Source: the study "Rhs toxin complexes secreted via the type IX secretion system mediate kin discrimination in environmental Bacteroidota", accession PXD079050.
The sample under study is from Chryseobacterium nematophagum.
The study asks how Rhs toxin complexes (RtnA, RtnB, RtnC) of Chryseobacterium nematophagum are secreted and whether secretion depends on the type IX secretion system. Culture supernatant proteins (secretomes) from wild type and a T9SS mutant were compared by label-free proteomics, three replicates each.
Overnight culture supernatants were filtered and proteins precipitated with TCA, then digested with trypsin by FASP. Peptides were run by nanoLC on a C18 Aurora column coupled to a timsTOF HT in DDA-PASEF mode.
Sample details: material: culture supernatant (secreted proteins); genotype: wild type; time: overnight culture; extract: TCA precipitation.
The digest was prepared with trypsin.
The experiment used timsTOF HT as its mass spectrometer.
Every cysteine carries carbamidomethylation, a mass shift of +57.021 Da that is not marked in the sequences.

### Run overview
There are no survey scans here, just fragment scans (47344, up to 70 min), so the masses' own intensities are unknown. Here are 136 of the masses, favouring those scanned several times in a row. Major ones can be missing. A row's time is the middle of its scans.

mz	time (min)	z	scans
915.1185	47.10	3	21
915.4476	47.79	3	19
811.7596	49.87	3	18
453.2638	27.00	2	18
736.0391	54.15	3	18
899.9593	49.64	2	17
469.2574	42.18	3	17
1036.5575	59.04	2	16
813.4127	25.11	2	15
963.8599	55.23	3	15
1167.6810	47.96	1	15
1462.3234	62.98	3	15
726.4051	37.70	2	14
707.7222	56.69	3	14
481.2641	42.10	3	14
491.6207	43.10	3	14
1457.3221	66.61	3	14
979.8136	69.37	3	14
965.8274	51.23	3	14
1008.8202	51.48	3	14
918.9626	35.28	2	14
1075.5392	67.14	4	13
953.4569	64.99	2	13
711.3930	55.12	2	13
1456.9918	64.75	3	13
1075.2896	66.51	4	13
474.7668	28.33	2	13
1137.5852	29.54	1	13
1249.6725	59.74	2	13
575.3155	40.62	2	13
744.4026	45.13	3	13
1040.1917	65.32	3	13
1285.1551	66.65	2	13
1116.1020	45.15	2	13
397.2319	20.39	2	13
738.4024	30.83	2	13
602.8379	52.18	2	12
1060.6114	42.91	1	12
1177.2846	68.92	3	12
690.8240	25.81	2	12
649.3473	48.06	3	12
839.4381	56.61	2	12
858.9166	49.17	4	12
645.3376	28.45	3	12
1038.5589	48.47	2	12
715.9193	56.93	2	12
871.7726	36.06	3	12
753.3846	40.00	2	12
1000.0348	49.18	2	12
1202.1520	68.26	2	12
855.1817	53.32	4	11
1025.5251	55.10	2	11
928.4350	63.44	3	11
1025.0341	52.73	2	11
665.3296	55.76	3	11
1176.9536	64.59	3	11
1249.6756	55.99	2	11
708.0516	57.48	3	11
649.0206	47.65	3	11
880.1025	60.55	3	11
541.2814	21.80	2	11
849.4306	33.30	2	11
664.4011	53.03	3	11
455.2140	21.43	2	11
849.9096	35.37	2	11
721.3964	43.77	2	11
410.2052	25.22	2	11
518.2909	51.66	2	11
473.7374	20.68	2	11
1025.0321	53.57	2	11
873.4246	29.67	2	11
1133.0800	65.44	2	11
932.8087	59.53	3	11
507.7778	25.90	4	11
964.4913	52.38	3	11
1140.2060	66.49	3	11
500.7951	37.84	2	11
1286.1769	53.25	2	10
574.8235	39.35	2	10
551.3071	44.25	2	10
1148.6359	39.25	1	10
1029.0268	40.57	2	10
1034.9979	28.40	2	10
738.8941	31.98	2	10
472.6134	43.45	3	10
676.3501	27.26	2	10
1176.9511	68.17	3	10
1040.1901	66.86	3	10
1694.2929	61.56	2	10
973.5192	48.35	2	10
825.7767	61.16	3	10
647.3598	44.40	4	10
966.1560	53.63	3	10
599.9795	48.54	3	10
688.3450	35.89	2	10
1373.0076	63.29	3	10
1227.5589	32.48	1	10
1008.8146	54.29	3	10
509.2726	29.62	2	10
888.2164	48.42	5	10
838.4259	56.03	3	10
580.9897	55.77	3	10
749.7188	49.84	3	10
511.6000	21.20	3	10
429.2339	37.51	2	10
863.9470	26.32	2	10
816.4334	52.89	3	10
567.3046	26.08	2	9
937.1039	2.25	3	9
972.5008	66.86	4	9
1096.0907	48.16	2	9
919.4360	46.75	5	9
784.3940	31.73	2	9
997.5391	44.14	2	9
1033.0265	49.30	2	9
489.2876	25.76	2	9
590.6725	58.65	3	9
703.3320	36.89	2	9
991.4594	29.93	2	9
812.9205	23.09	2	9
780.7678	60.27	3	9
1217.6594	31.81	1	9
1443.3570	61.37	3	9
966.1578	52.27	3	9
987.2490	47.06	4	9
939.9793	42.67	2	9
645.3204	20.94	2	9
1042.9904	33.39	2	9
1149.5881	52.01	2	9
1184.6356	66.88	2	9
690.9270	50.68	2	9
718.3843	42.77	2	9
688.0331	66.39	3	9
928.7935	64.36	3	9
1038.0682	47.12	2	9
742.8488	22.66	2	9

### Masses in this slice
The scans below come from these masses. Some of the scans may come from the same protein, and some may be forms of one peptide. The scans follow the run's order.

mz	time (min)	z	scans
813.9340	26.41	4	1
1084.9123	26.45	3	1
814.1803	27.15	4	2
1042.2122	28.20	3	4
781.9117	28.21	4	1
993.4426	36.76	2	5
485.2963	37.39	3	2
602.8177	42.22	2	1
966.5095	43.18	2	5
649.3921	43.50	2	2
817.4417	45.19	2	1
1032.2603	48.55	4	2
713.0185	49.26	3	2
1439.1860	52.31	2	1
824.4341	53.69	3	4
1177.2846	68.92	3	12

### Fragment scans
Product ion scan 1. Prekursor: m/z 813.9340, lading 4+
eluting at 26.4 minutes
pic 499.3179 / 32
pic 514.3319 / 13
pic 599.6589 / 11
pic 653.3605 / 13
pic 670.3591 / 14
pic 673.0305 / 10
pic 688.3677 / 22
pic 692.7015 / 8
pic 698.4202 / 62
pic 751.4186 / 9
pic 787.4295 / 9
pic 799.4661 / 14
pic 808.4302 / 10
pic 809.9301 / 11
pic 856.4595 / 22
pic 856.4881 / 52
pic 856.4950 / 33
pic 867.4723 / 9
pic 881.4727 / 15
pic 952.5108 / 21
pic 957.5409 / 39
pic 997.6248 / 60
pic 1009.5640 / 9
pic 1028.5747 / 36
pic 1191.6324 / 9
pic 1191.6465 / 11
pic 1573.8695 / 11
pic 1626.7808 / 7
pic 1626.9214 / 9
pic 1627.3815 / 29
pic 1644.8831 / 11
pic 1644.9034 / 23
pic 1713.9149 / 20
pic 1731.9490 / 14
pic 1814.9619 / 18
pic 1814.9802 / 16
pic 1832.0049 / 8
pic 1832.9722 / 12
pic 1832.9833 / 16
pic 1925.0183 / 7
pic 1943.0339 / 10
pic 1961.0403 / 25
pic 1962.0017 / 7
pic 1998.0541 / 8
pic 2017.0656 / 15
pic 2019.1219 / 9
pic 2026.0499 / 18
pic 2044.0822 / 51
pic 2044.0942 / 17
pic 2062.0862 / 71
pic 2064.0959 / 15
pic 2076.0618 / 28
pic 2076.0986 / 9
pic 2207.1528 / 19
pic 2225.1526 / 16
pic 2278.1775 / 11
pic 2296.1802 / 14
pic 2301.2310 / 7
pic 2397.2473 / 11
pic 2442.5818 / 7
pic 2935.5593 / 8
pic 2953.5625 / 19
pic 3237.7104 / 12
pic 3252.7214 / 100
Assignment: VAEPVKQEAPKPVEAASTQTYATGTPSPAAKK (confident)
Labelled peaks: [(3252.72, "p"), (2062.09, "b20"), (698.42, "y7"), (856.49, "y9"), (2044.08, "b20-H2O"), (957.54, "y10"), (1028.57, "y11"), (2076.06, "y21"), (1961.04, "b19"), (1644.90, "b16"), (952.51, "b9"), (1713.91, "b17-H2O"), (2207.15, "b21-H2O"), (2953.56, "y29"), (1814.96, "b18-H2O"), (2225.15, "b21"), (881.47, "b8"), (799.47, "y8"), (1731.95, "b17"), (2296.18, "b22"), (514.33, "y5"), (653.36, "int PVKQEA"), (1832.97, "b18"), (1573.87, "b15"), (2397.25, "b23"), (2278.18, "b22-H2O"), (1943.03, "b19-H2O"), (787.43, "b15(2+)"), (1191.63, "y12"), (692.70, "y21(3+)"), (2935.56, "y29-H2O"), (2301.23, "y23"), (1962.00, "y20-NH3")]

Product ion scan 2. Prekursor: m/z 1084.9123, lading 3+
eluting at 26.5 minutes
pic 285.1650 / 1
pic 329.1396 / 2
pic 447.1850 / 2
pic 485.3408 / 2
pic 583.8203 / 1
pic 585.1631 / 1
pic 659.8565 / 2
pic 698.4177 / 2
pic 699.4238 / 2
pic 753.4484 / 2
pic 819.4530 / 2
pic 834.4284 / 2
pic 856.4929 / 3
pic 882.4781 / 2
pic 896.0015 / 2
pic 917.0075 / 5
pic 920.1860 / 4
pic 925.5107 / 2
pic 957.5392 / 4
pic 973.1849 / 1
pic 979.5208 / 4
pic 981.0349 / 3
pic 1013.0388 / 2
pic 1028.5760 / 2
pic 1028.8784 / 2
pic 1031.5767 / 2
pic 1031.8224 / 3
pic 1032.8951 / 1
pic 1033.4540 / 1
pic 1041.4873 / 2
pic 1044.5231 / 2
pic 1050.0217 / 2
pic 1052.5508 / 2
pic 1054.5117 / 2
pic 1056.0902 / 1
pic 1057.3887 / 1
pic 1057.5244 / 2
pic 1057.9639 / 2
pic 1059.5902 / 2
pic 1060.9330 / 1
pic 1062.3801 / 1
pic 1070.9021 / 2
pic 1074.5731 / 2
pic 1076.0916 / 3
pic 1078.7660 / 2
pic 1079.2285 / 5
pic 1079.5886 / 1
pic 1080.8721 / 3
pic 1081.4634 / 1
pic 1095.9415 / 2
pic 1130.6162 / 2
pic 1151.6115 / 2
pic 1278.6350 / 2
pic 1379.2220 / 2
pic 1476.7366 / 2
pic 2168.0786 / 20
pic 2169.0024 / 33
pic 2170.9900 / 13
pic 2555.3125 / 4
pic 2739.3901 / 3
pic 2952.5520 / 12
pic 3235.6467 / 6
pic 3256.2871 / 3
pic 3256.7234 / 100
The same neutral mass as scan 1, in a different charge state and at about the same time. Shared peaks include that scan's y7, y9, y10 and y11.
Assignment: VAEPVKQEAPKPVEAASTQTYATGTPSPAAKK (fairly confident)
Labelled peaks: [(1079.23, "p-NH3(3+)"), (917.01, "b18(2+)"), (2555.31, "b25"), (957.54, "y10"), (856.49, "y9"), (2739.39, "b27"), (981.03, "b19(2+)"), (1028.58, "y11"), (1379.22, "y27(2+)"), (698.42, "y7")]

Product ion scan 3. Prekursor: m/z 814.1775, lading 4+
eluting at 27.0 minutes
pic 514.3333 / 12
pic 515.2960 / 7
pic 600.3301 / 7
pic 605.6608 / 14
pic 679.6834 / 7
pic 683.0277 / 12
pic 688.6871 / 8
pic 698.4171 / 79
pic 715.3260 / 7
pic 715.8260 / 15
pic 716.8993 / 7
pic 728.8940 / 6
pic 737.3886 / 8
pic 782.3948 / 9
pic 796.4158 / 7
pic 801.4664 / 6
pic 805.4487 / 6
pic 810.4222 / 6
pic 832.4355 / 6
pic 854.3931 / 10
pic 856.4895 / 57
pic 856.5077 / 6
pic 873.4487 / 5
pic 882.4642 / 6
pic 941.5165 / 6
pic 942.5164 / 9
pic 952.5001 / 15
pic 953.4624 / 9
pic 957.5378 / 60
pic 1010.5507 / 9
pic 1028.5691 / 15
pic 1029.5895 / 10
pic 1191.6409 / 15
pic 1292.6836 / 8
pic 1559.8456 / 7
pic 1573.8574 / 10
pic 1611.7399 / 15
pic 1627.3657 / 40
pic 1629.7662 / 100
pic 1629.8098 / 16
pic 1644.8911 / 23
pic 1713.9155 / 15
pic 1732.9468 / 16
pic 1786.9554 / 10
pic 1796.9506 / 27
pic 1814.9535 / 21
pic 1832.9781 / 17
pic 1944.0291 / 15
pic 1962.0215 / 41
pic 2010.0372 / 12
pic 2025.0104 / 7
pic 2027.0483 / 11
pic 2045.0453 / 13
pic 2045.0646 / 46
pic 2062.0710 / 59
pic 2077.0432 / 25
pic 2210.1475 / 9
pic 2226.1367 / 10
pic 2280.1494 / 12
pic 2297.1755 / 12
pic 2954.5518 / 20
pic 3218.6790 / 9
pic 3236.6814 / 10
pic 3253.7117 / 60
Against scan 2, this peptide measures about 0.97 Da heavier. The peaks in common include that scan's y7, y9, y10 and y11.
Assignment: VAEPVKQEAPKPVEAASTQ(deam)TYATGTPSPAAKK (leaning); or VAEPVKQEAPKPVEAASTQTYATGTPSPAAKK via the M+1 peak (doubtful)
Labelled peaks for the leading candidate: [(698.42, "y7"), (3253.71, "p"), (957.54, "y10"), (856.49, "y9"), (2045.06, "b20-H2O"), (1962.02, "b19"), (2077.04, "y21"), (1644.89, "b16"), (1814.95, "b18-H2O"), (2954.55, "y29"), (1832.98, "b18"), (1713.92, "b17-H2O"), (1944.03, "b19-H2O"), (1191.64, "y12"), (1028.57, "y11"), (952.50, "b9"), (2280.15, "b22-NH3"), (514.33, "y5"), (2297.18, "b22"), (2226.14, "b21"), (1573.86, "b15"), (1010.55, "y11-H2O"), (1292.68, "y13")]

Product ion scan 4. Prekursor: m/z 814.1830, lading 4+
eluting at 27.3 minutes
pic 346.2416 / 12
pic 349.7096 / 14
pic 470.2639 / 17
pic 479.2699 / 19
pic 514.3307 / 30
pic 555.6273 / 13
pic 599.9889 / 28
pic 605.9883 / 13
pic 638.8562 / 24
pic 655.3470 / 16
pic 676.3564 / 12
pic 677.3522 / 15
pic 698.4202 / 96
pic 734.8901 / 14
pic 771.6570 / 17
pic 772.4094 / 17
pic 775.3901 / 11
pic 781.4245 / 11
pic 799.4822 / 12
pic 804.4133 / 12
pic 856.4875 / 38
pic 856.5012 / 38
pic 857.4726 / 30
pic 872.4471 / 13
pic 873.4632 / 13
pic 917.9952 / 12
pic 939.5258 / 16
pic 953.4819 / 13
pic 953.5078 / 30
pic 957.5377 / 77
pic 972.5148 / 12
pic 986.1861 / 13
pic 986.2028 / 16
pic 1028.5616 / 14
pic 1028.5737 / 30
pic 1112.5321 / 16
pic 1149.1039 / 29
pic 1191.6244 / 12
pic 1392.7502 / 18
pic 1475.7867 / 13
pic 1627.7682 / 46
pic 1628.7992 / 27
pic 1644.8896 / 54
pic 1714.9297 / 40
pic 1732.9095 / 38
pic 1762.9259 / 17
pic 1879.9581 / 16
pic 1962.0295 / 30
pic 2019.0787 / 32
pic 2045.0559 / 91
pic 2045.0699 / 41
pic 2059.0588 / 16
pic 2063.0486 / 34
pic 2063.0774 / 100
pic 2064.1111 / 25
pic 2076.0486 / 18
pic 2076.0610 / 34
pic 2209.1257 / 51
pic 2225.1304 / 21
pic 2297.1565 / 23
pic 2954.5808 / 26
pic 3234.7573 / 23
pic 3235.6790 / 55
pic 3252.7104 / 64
Relative to scan 2, the neutral mass is about 0.99 Da heavier. Recurring here: scan 2's y7, y9, y10 and y11.
Assignment: VAEPVKQ(deam)EAPKPVEAASTQTYATGTPSPAAKK (tentative); or VAEPVKQEAPKPVEAASTQTYATGTPSPAAKK via the M+1 peak (doubtful)
Labelled peaks for the leading candidate: [(2063.08, "b20"), (698.42, "y7"), (2045.06, "b20-H2O"), (957.54, "y10"), (2209.13, "b21-NH3"), (1714.93, "b17-H2O"), (856.49, "y9"), (1732.91, "b17"), (2076.06, "y21"), (514.33, "y5"), (1962.03, "b19"), (1028.57, "y11"), (1149.10, "b22(2+)"), (2954.58, "y29"), (2297.16, "b22"), (479.27, "y10(2+)"), (771.66, "y30(4+)"), (470.26, "y10-H2O(2+)"), (2059.06, "y21-NH3"), (939.53, "y10-H2O"), (1879.96, "y19"), (349.71, "y7(2+)"), (953.48, "b9"), (1191.62, "y12"), (972.51, "b19-H2O(2+)"), (346.24, "y3"), (799.48, "y8")]

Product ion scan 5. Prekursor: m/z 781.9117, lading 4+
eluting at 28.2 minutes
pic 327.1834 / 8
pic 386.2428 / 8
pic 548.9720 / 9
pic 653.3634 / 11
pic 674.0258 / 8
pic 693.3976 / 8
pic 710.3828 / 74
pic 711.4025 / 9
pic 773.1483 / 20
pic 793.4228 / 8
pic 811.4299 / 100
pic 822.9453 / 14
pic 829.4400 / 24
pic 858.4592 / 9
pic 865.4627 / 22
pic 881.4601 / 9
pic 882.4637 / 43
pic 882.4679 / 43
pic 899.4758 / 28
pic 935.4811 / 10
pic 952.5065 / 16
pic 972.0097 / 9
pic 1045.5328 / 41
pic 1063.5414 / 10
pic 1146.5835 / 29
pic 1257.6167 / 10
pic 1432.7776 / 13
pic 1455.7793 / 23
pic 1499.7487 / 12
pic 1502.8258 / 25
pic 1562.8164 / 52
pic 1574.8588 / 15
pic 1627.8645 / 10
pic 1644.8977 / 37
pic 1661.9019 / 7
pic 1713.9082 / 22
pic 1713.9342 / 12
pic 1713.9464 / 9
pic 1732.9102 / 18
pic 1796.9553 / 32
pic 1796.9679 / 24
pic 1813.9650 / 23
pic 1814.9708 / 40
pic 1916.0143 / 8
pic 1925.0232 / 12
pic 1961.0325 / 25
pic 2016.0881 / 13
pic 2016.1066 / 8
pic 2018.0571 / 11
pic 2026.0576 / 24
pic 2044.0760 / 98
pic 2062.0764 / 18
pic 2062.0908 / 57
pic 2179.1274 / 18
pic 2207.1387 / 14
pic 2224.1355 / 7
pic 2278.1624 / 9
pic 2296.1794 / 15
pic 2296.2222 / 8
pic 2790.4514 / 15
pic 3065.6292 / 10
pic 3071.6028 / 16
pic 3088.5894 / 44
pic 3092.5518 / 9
Against scan 1, the neutral mass is about 128.09 Da lighter. Shared peaks include scan 1's b8, b9, b16, b19, b20 and b22. Moved by the same mass: that scan's y5 to 386.24 (y4 here), y10 to 829.44 (y9 here), y12 to 1063.54 (y11 here).
Assignment: VAEPVKQEAPKPVEAASTQTYATGTPSPAAK (fairly confident)
Labelled peaks: [(811.43, "y9-H2O"), (2044.08, "b20-H2O"), (710.38, "y8-H2O"), (1562.82, "p(2+)"), (882.47, "y10-H2O"), (1045.53, "y11-H2O"), (1814.97, "b18-H2O"), (1644.90, "b16"), (1146.58, "y12-H2O"), (1961.03, "b19"), (1502.83, "b14"), (829.44, "y9"), (1713.91, "b17-H2O"), (2062.08, "b20"), (952.51, "b9"), (2296.18, "b22"), (2207.14, "b21-H2O"), (822.95, "b16(2+)"), (653.36, "y7-H2O"), (1627.86, "b16-NH3"), (935.48, "b9-NH3"), (1063.54, "y11"), (2278.16, "b22-H2O"), (972.01, "b19-H2O(2+)"), (548.97, "b16(3+)"), (881.46, "b8"), (327.18, "y7-H2O(2+)"), (386.24, "y4")]

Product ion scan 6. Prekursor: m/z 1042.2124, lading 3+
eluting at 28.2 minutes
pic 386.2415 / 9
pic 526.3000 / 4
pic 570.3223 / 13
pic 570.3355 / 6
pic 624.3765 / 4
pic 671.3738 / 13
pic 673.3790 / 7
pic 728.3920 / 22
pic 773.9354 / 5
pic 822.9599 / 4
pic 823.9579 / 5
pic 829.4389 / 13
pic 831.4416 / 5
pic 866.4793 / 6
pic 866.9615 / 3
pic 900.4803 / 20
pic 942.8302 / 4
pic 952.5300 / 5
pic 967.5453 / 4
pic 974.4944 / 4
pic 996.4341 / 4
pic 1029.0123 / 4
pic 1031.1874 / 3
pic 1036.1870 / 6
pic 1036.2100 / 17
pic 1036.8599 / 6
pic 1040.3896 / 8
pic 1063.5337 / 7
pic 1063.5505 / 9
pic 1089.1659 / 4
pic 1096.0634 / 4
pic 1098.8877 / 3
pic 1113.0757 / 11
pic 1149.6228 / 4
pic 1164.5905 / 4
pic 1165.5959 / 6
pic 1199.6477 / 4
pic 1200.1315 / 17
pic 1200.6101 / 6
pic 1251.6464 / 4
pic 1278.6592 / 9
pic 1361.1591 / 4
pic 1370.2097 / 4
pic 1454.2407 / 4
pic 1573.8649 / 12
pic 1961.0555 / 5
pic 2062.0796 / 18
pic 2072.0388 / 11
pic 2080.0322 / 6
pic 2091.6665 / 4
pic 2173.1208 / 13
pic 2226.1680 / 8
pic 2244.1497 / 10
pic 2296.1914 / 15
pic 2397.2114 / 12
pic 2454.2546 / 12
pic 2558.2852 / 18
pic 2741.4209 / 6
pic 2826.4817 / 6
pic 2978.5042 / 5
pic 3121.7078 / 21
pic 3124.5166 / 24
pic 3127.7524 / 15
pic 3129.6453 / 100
Same neutral mass as scan 5, in a different charge state and at about the same time. Recurring here: that scan's b16(2+), b19, b20, b22, y4, y9 and y11.
Assignment: VAEPVKQEAPKPVEAASTQTYATGTPSPAAK (confident)
Labelled peaks: [(728.39, "y8"), (900.48, "y10"), (2062.08, "b20"), (1036.21, "p-H2O(3+)"), (2296.19, "b22"), (570.32, "y6"), (2173.12, "y22"), (671.37, "y7"), (829.44, "y9"), (1573.86, "b15"), (2454.25, "b24"), (2397.21, "b23"), (1113.08, "b21(2+)"), (2244.15, "y23"), (386.24, "y4"), (2226.17, "y23-H2O"), (1063.53, "y11"), (866.48, "b17(2+)"), (2978.50, "b30"), (1961.06, "b19"), (1164.59, "y12"), (974.49, "y20(2+)"), (1370.21, "b27(2+)"), (624.38, "b6"), (822.96, "b16(2+)"), (1454.24, "b29(2+)")]

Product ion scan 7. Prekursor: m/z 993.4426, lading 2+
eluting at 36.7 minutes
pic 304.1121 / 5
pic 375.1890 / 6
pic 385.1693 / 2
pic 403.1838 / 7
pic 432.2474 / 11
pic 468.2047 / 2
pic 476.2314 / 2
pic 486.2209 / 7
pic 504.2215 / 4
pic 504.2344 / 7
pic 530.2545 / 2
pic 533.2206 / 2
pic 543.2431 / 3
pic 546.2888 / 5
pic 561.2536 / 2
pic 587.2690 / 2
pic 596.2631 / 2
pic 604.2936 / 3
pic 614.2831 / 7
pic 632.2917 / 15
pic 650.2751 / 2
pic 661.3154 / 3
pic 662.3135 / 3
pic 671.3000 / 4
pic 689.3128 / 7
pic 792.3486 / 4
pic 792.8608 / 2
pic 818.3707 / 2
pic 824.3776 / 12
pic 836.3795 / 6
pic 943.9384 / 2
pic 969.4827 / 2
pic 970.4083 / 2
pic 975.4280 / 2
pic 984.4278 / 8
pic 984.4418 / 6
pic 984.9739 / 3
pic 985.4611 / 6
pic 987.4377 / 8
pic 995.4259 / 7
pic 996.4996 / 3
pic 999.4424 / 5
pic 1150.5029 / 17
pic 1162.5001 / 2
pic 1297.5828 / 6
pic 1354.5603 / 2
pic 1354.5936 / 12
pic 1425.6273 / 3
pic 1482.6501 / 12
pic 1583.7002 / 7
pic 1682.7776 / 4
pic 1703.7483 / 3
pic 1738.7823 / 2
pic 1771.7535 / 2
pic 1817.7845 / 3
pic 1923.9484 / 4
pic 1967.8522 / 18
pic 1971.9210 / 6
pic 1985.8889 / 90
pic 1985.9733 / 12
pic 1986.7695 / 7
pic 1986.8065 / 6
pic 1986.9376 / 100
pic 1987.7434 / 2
Assignment: TSDVTGAGFYYYDNPTSK (confident)
Labelled peaks: [(1985.89, "p"), (1150.50, "y9"), (632.29, "b7"), (824.38, "y7"), (1354.59, "y11"), (1482.65, "y13"), (432.25, "y4"), (987.44, "y8"), (403.18, "b4"), (486.22, "b5-H2O"), (614.28, "b7-H2O"), (689.31, "b8"), (504.23, "b5"), (1583.70, "y14"), (375.19, "a4"), (984.44, "p-H2O(2+)"), (1297.58, "y10"), (836.38, "b9"), (304.11, "b3"), (546.29, "y5"), (999.44, "b10"), (671.30, "b8-H2O"), (792.35, "y14(2+)"), (1682.78, "y15"), (604.29, "a7"), (543.24, "b6-H2O"), (661.32, "y6"), (1425.63, "y12"), (561.25, "b6"), (385.17, "b4-H2O"), (970.41, "y8-NH3"), (1162.50, "b11"), (818.37, "b9-H2O")]

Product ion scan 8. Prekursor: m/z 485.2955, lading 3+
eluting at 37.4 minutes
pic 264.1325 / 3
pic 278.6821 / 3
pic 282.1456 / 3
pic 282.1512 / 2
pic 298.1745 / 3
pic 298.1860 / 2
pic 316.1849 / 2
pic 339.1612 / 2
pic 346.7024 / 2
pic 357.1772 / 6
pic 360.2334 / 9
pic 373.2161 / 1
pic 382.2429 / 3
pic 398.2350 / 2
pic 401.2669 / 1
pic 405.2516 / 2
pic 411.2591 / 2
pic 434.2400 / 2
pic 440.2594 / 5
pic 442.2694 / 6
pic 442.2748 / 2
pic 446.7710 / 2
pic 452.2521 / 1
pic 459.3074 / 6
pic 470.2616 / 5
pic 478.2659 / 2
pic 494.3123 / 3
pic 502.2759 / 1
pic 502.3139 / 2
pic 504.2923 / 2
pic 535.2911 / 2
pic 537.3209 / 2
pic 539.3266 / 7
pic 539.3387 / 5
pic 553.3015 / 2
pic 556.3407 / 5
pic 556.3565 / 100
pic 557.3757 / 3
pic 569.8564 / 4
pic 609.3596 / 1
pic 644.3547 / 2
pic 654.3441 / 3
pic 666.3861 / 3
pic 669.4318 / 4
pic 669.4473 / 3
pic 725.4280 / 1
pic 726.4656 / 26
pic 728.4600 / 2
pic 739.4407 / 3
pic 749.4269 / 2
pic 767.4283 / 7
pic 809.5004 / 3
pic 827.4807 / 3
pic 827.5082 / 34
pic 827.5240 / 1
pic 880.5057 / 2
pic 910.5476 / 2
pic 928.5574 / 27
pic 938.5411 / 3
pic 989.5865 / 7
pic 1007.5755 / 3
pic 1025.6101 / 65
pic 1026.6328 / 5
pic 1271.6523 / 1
Assignment: TLTLPTTGIPVGKR (confident)
Labelled peaks: [(556.36, "y5"), (1025.61, "y10"), (827.51, "y8"), (928.56, "y9"), (726.47, "y7"), (360.23, "y3"), (767.43, "b8-H2O"), (539.33, "y5-NH3"), (357.18, "int PTTG"), (459.31, "y4"), (470.26, "int PTTGI"), (569.86, "y11(2+)"), (669.45, "y6"), (298.17, "b3-H2O"), (382.24, "int PVGK"), (278.68, "y5(2+)"), (809.50, "y8-H2O"), (910.55, "y9-H2O"), (405.25, "y8-H2O(2+)"), (442.27, "y4-NH3"), (316.18, "b3"), (880.51, "b9-H2O"), (411.26, "b4-H2O"), (609.36, "b6-H2O")]

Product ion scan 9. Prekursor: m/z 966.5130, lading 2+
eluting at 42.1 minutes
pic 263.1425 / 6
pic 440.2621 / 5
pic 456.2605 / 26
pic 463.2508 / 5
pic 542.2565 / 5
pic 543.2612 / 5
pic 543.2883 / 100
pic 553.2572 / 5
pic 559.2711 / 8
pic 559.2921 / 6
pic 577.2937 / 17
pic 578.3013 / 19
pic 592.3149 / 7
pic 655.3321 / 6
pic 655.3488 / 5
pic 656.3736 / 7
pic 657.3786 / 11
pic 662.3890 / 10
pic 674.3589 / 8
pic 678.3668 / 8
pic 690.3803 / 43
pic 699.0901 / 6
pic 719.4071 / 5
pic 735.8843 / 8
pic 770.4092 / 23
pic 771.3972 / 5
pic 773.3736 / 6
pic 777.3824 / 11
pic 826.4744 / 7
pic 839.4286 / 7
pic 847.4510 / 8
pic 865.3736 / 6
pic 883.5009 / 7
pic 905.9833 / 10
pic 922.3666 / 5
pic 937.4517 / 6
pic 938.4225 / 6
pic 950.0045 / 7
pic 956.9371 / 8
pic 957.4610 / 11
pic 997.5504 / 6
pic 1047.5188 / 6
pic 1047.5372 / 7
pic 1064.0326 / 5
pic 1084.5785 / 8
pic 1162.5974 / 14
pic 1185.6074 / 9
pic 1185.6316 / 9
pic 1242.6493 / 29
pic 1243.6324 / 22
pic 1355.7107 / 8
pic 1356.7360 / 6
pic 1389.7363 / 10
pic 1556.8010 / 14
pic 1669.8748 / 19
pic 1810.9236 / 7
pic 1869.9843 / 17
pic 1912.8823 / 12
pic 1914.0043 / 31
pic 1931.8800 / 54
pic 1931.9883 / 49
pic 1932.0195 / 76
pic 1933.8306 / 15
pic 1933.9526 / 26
Assignment: VYISNIGTSNINISPSPR (confident)
Labelled peaks: [(543.29, "y5"), (1932.02, "p"), (690.38, "b6"), (1242.65, "y12"), (456.26, "y4"), (770.41, "y7"), (1669.87, "y16"), (577.29, "b5"), (1556.80, "y15"), (1162.60, "b11"), (1389.74, "b13"), (662.39, "a6"), (1185.63, "y11"), (678.37, "y13(2+)"), (1084.58, "y10"), (1355.71, "y13"), (883.50, "y8"), (656.37, "y6"), (997.55, "y9"), (559.29, "b5-H2O"), (263.14, "b2"), (463.25, "b4")]

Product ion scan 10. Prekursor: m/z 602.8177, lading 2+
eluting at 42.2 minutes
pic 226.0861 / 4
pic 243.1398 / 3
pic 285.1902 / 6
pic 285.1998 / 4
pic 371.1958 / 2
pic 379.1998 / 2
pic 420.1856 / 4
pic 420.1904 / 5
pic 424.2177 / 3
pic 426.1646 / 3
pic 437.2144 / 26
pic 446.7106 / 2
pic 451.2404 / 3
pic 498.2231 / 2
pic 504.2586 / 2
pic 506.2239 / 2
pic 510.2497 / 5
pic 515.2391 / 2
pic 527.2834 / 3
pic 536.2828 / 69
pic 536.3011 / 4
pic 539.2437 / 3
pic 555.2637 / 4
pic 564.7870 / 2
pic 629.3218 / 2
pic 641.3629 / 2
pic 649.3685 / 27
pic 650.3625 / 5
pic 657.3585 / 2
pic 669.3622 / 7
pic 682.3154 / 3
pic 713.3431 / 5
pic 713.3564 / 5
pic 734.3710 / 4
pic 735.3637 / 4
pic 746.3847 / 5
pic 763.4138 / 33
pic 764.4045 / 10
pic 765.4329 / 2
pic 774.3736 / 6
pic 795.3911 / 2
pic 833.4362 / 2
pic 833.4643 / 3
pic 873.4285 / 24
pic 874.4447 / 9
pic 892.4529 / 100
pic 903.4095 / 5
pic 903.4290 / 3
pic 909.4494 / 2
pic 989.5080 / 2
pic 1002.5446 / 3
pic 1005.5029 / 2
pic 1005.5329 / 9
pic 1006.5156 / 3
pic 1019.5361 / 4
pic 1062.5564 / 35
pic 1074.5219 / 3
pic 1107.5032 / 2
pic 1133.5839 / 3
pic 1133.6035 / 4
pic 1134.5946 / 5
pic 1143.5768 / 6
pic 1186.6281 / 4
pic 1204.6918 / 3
Assignment: AAGIENIVFDR (confident)
Labelled peaks: [(892.45, "y7"), (536.28, "y4"), (1062.56, "y9"), (763.41, "y6"), (649.37, "y5"), (437.21, "y3"), (1005.53, "y8"), (874.44, "y7-H2O"), (669.36, "b7"), (746.38, "y6-NH3"), (1133.60, "y10"), (420.19, "y3-NH3"), (539.24, "b6-NH3"), (424.22, "b5-H2O"), (371.20, "int AGIE"), (641.36, "a7")]

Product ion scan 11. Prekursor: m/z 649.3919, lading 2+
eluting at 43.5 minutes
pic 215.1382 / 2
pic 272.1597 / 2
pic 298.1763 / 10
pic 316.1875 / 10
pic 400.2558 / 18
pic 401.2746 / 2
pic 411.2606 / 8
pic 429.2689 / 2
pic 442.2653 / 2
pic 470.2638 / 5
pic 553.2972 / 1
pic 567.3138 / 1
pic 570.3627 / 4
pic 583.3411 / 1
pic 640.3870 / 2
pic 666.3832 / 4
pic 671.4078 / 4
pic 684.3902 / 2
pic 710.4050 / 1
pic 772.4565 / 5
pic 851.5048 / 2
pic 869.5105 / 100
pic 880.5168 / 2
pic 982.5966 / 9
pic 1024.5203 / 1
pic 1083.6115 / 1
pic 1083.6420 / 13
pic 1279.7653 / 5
Relative to scan 8, the neutral mass is about 156.10 Da lighter. Recurring here: scan 8's b3. Moved by the same mass: that scan's y5 to 400.26 (y4 here), y7 to 570.36 (y6 here), y8 to 671.41 (y7 here), y9 to 772.46 (y8 here), y10 to 869.51 (y9 here).
Assignment: TLTLPTTGIPVGK (confident)
Labelled peaks: [(869.51, "y9"), (400.26, "y4"), (1083.64, "y11"), (316.19, "b3"), (298.18, "b3-H2O"), (982.60, "y10"), (411.26, "b4-H2O"), (772.46, "y8"), (470.26, "int PTTGI"), (671.41, "y7"), (570.36, "y6"), (880.52, "b9-H2O"), (640.39, "p-H2O(2+)"), (401.27, "a4"), (851.50, "y9-H2O"), (272.16, "int TGI"), (429.27, "b4"), (215.14, "b2"), (710.41, "b7-H2O"), (567.31, "int PTTGIP")]

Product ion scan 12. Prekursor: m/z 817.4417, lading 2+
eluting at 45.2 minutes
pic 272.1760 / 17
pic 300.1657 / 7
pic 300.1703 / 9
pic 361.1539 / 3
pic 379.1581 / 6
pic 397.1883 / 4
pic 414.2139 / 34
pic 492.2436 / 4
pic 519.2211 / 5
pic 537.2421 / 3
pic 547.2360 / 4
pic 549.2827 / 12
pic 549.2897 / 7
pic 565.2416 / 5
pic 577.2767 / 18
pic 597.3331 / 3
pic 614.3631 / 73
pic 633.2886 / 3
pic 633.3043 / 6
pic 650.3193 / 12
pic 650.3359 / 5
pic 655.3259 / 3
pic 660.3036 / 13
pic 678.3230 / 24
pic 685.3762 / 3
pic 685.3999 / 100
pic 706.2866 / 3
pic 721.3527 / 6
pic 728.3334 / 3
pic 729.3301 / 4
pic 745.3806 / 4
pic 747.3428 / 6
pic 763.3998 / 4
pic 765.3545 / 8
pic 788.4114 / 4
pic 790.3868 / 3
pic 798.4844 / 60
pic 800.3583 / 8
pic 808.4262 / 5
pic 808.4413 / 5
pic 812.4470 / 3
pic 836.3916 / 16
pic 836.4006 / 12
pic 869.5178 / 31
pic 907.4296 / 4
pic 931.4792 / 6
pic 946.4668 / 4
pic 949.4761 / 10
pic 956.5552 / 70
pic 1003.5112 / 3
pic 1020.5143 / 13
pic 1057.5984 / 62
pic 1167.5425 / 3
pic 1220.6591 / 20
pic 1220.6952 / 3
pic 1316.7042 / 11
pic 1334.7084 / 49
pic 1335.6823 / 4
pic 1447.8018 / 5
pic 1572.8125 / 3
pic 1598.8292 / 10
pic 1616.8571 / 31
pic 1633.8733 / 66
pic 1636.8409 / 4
Assignment: WINYTSAIAPAGLTR (confident)
Labelled peaks: [(685.40, "y7"), (614.36, "y6"), (956.56, "y10"), (1633.87, "p"), (1057.60, "y11"), (798.48, "y8"), (1334.71, "y13"), (414.21, "b3"), (869.52, "y9"), (678.32, "b5"), (1220.66, "y12"), (577.28, "b4"), (272.18, "a2"), (836.39, "b7"), (1020.51, "b9"), (549.28, "a4"), (1316.70, "y13-H2O"), (949.48, "b8"), (300.17, "b2"), (765.35, "b6"), (379.16, "int NYT"), (747.34, "b6-H2O"), (808.43, "p-H2O(2+)"), (1447.80, "y14"), (492.24, "int INYT"), (397.19, "b3-NH3"), (597.33, "y6-NH3")]

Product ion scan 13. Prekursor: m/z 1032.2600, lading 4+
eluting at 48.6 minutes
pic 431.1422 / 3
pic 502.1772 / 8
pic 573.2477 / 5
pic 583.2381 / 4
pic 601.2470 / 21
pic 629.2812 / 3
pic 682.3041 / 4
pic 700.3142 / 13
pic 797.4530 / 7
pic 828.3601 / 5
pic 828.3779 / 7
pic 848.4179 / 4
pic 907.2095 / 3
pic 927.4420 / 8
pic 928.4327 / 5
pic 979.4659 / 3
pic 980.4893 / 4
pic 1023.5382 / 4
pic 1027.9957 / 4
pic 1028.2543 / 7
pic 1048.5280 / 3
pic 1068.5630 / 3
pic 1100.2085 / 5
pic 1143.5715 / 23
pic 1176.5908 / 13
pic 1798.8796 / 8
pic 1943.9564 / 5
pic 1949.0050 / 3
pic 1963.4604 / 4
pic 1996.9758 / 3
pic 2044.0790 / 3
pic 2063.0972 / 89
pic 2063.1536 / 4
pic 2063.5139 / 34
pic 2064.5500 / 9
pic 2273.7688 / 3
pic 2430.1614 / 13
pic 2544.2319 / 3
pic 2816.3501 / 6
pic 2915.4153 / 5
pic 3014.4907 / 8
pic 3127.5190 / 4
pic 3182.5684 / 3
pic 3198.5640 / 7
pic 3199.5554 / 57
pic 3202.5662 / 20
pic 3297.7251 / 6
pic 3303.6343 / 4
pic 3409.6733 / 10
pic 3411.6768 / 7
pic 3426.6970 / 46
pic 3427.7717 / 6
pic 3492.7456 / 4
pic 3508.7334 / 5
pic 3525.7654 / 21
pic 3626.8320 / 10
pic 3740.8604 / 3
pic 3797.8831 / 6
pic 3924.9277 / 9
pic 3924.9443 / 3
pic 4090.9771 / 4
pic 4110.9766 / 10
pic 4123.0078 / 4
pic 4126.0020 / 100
Assignment: AEEGDVVQVGQVVCLIDMDAAKPEGSSSSVAEAPKQEAPK (fairly confident)
Labelled peaks: [(4126.00, "p"), (3199.56, "y31"), (3426.70, "y33"), (2063.51, "p(2+)"), (601.25, "b6"), (3525.77, "y34"), (2430.16, "y24"), (700.31, "b7"), (3409.67, "y33-NH3"), (927.44, "b9"), (1798.88, "y18"), (3014.49, "y29"), (502.18, "b5"), (1028.25, "p-NH3(4+) M+1"), (797.45, "y7"), (828.38, "b8"), (2816.35, "y27"), (1100.21, "y32(3+)"), (3508.73, "y34-NH3"), (573.25, "a6"), (2915.42, "y28"), (682.30, "b7-H2O"), (1963.46, "y38(2+)"), (1028.00, "p-NH3(4+)"), (583.24, "b6-H2O"), (848.42, "y25(3+)"), (3182.57, "y31-NH3"), (1068.56, "y10"), (431.14, "int EEGD")]

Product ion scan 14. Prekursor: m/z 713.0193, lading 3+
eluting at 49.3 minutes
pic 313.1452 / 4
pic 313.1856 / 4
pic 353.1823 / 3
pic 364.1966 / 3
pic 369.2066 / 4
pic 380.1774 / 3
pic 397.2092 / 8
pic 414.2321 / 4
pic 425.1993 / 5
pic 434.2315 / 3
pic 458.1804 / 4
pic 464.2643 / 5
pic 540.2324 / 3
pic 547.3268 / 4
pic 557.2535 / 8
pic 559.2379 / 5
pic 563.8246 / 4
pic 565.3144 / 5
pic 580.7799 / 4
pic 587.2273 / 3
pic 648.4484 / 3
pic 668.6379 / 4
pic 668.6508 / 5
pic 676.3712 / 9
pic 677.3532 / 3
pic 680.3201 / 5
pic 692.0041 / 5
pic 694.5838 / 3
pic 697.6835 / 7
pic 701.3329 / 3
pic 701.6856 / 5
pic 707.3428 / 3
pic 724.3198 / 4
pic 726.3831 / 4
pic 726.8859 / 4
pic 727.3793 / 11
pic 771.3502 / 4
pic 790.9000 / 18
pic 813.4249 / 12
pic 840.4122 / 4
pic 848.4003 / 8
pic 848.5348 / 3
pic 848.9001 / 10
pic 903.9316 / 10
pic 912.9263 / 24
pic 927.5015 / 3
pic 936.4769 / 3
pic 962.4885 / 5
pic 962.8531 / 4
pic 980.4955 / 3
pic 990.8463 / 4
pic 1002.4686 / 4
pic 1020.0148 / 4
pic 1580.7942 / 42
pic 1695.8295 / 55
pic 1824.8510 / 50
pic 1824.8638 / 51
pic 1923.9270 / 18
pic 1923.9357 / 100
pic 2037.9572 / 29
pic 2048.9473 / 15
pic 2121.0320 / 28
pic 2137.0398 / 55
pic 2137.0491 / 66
Assignment: AAGIEN(deam)IVFDRN(deam)GFVYHGR (doubtful)
Labelled peaks: [(1695.83, "y14"), (2137.04, "p"), (1824.86, "y15"), (1580.79, "y13"), (912.93, "y15(2+)"), (790.90, "y13(2+)"), (2048.95, "y18-NH3"), (848.90, "y14(2+) M+1"), (903.93, "y15-H2O(2+)"), (848.40, "y14(2+)"), (557.25, "b6"), (680.32, "b13(2+)"), (369.21, "y3"), (313.19, "b4"), (707.34, "p-NH3(3+)"), (540.23, "b6-NH3")]

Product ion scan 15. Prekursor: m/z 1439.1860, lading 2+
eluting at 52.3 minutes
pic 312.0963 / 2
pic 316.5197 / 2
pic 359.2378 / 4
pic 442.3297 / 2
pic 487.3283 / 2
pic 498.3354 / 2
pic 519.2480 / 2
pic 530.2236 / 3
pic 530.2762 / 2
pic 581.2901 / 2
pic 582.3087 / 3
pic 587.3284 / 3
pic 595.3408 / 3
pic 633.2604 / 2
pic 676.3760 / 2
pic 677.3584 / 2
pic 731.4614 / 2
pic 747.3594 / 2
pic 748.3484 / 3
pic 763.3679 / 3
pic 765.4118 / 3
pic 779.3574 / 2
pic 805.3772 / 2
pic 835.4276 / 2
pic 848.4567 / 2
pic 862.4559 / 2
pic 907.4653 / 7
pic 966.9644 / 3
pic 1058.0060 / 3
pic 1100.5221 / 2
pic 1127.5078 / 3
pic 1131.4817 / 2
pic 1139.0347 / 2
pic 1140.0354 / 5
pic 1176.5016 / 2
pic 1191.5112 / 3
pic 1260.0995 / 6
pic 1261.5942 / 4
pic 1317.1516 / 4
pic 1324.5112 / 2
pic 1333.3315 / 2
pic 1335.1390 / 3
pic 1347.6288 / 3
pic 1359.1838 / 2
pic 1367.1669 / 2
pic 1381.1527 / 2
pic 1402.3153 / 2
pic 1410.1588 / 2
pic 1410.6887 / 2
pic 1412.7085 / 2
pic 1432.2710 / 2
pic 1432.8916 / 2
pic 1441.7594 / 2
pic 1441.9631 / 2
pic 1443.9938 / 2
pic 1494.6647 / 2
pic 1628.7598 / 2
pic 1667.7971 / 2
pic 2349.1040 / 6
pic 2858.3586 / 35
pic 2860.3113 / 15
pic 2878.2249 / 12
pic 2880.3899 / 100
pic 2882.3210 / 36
Assignment: unidentified

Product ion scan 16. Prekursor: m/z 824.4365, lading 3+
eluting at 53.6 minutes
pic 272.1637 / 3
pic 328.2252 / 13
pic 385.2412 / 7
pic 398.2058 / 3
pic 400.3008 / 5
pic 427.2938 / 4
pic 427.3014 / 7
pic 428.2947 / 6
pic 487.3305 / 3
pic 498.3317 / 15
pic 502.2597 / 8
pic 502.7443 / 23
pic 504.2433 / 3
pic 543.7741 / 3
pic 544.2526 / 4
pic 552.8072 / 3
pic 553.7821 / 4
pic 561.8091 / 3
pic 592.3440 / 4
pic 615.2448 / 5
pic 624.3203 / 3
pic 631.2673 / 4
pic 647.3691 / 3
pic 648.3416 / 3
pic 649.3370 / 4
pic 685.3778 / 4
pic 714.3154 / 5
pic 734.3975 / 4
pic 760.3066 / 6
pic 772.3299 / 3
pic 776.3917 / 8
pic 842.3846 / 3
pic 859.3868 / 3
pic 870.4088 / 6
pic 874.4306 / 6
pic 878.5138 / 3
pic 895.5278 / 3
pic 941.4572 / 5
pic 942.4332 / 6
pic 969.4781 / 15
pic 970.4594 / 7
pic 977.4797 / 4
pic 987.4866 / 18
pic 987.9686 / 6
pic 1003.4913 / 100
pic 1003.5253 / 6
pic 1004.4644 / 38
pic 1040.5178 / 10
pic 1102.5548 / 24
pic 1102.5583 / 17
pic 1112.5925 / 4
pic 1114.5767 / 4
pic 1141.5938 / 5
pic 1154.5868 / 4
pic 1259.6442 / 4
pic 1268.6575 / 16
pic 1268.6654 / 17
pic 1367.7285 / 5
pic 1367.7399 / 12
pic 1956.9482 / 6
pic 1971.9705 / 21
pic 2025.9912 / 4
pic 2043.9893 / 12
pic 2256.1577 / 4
Assignment: unidentified
Some peaks fit a peptide that may have been co-isolated: TLIVAPQTAGCVGVVPMQCLQVK (3+, m/z 823.77): b3 328.23, b4 427.29, b5 498.33, b9 895.53, b13 1268.67, b14 1367.74, y18 1971.97

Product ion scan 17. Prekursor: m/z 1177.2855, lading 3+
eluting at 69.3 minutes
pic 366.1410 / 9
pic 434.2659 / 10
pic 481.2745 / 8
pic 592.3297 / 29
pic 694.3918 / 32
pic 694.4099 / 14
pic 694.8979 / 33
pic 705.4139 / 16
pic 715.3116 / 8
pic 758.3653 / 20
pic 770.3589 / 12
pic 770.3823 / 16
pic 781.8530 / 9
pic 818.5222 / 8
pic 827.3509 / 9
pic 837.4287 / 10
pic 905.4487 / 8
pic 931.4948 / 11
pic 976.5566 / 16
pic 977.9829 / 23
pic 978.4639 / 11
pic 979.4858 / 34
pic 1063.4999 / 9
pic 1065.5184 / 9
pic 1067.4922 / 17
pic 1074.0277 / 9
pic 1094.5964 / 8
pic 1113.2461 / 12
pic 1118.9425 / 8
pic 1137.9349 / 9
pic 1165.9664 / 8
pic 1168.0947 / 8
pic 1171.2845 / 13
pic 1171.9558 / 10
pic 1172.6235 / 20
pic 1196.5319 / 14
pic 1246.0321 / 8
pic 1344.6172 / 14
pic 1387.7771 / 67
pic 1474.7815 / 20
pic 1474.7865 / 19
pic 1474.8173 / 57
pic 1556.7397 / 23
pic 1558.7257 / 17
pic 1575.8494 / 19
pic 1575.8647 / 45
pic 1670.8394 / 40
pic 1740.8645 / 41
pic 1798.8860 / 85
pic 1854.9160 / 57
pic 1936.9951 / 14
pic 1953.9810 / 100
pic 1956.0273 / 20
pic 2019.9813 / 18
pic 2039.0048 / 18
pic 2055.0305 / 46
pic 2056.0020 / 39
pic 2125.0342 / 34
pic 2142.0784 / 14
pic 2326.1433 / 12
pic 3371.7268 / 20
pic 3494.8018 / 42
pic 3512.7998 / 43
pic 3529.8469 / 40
Assignment: unidentified
Some peaks fit a peptide that may have been co-isolated: GVPPCNNSQLQFTLLANVTSPTVNSAILSATSVK (3+, m/z 1176.95): y6 592.33, y7 705.41, b10 1067.49, y14 1387.78, y15 1474.82, y16 1575.86, b16 1740.86, b17 1854.92, b18 1953.98, b19 2055.03, b20 2142.08

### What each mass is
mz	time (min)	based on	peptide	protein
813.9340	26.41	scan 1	VAEPVKQEAPKPVEAASTQTYATGTPSPAAKK	Dihydrolipoyllysine-residue succinyltransferase component of 2-oxoglutarate dehydrogenase complex (A0A3M7L6J6)
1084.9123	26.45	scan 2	VAEPVKQEAPKPVEAASTQTYATGTPSPAAKK	Dihydrolipoyllysine-residue succinyltransferase component of 2-oxoglutarate dehydrogenase complex (A0A3M7L6J6)
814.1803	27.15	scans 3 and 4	VAEPVKQEAPKPVEAASTQ(deam)TYATGTPSPAAKK (uncertain)	Dihydrolipoyllysine-residue succinyltransferase component of 2-oxoglutarate dehydrogenase complex (A0A3M7L6J6)
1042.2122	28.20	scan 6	VAEPVKQEAPKPVEAASTQTYATGTPSPAAK	Dihydrolipoyllysine-residue succinyltransferase component of 2-oxoglutarate dehydrogenase complex (A0A3M7L6J6)
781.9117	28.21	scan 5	VAEPVKQEAPKPVEAASTQTYATGTPSPAAK	Dihydrolipoyllysine-residue succinyltransferase component of 2-oxoglutarate dehydrogenase complex (A0A3M7L6J6)
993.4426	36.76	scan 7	TSDVTGAGFYYYDNPTSK	Uncharacterized protein (A0A3M7LA20)
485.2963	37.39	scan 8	TLTLPTTGIPVGKR	Uncharacterized protein (A0A3M7LA20)
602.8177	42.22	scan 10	AAGIENIVFDR	rplR
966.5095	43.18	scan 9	VYISNIGTSNINISPSPR	Uncharacterized protein (A0A3M7LA20)
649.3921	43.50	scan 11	TLTLPTTGIPVGK	Uncharacterized protein (A0A3M7LA20)
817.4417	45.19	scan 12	WINYTSAIAPAGLTR	DUF4402 domain-containing protein (A0A3M7L9S3)
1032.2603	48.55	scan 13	AEEGDVVQVGQVVCLIDMDAAKPEGSSSSVAEAPKQEAPK	Dihydrolipoyllysine-residue succinyltransferase component of 2-oxoglutarate dehydrogenase complex (A0A3M7L6J6)
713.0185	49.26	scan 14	AAGIEN(deam)IVFDRN(deam)GFVYHGR (only a guess)	rplR, if the peptide is right
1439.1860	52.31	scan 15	no label	-
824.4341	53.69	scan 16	no label	-
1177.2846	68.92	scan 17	no label	-

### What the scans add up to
- Scans 1, 2, 3, 5, 6 and 13: 3 peptides of Dihydrolipoyllysine-residue succinyltransferase component of 2-oxoglutarate dehydrogenase complex (D1632_12020, A0A3M7L6J6). These scans cover residues 61-132 of its 416 residues. Scan 4 may belong here too.
- Scans 7, 8, 9 and 11: 4 peptides of Uncharacterized protein (D1632_15990, A0A3M7LA20). These scans cover residues 84-101 and 143-174 of its 203 residues.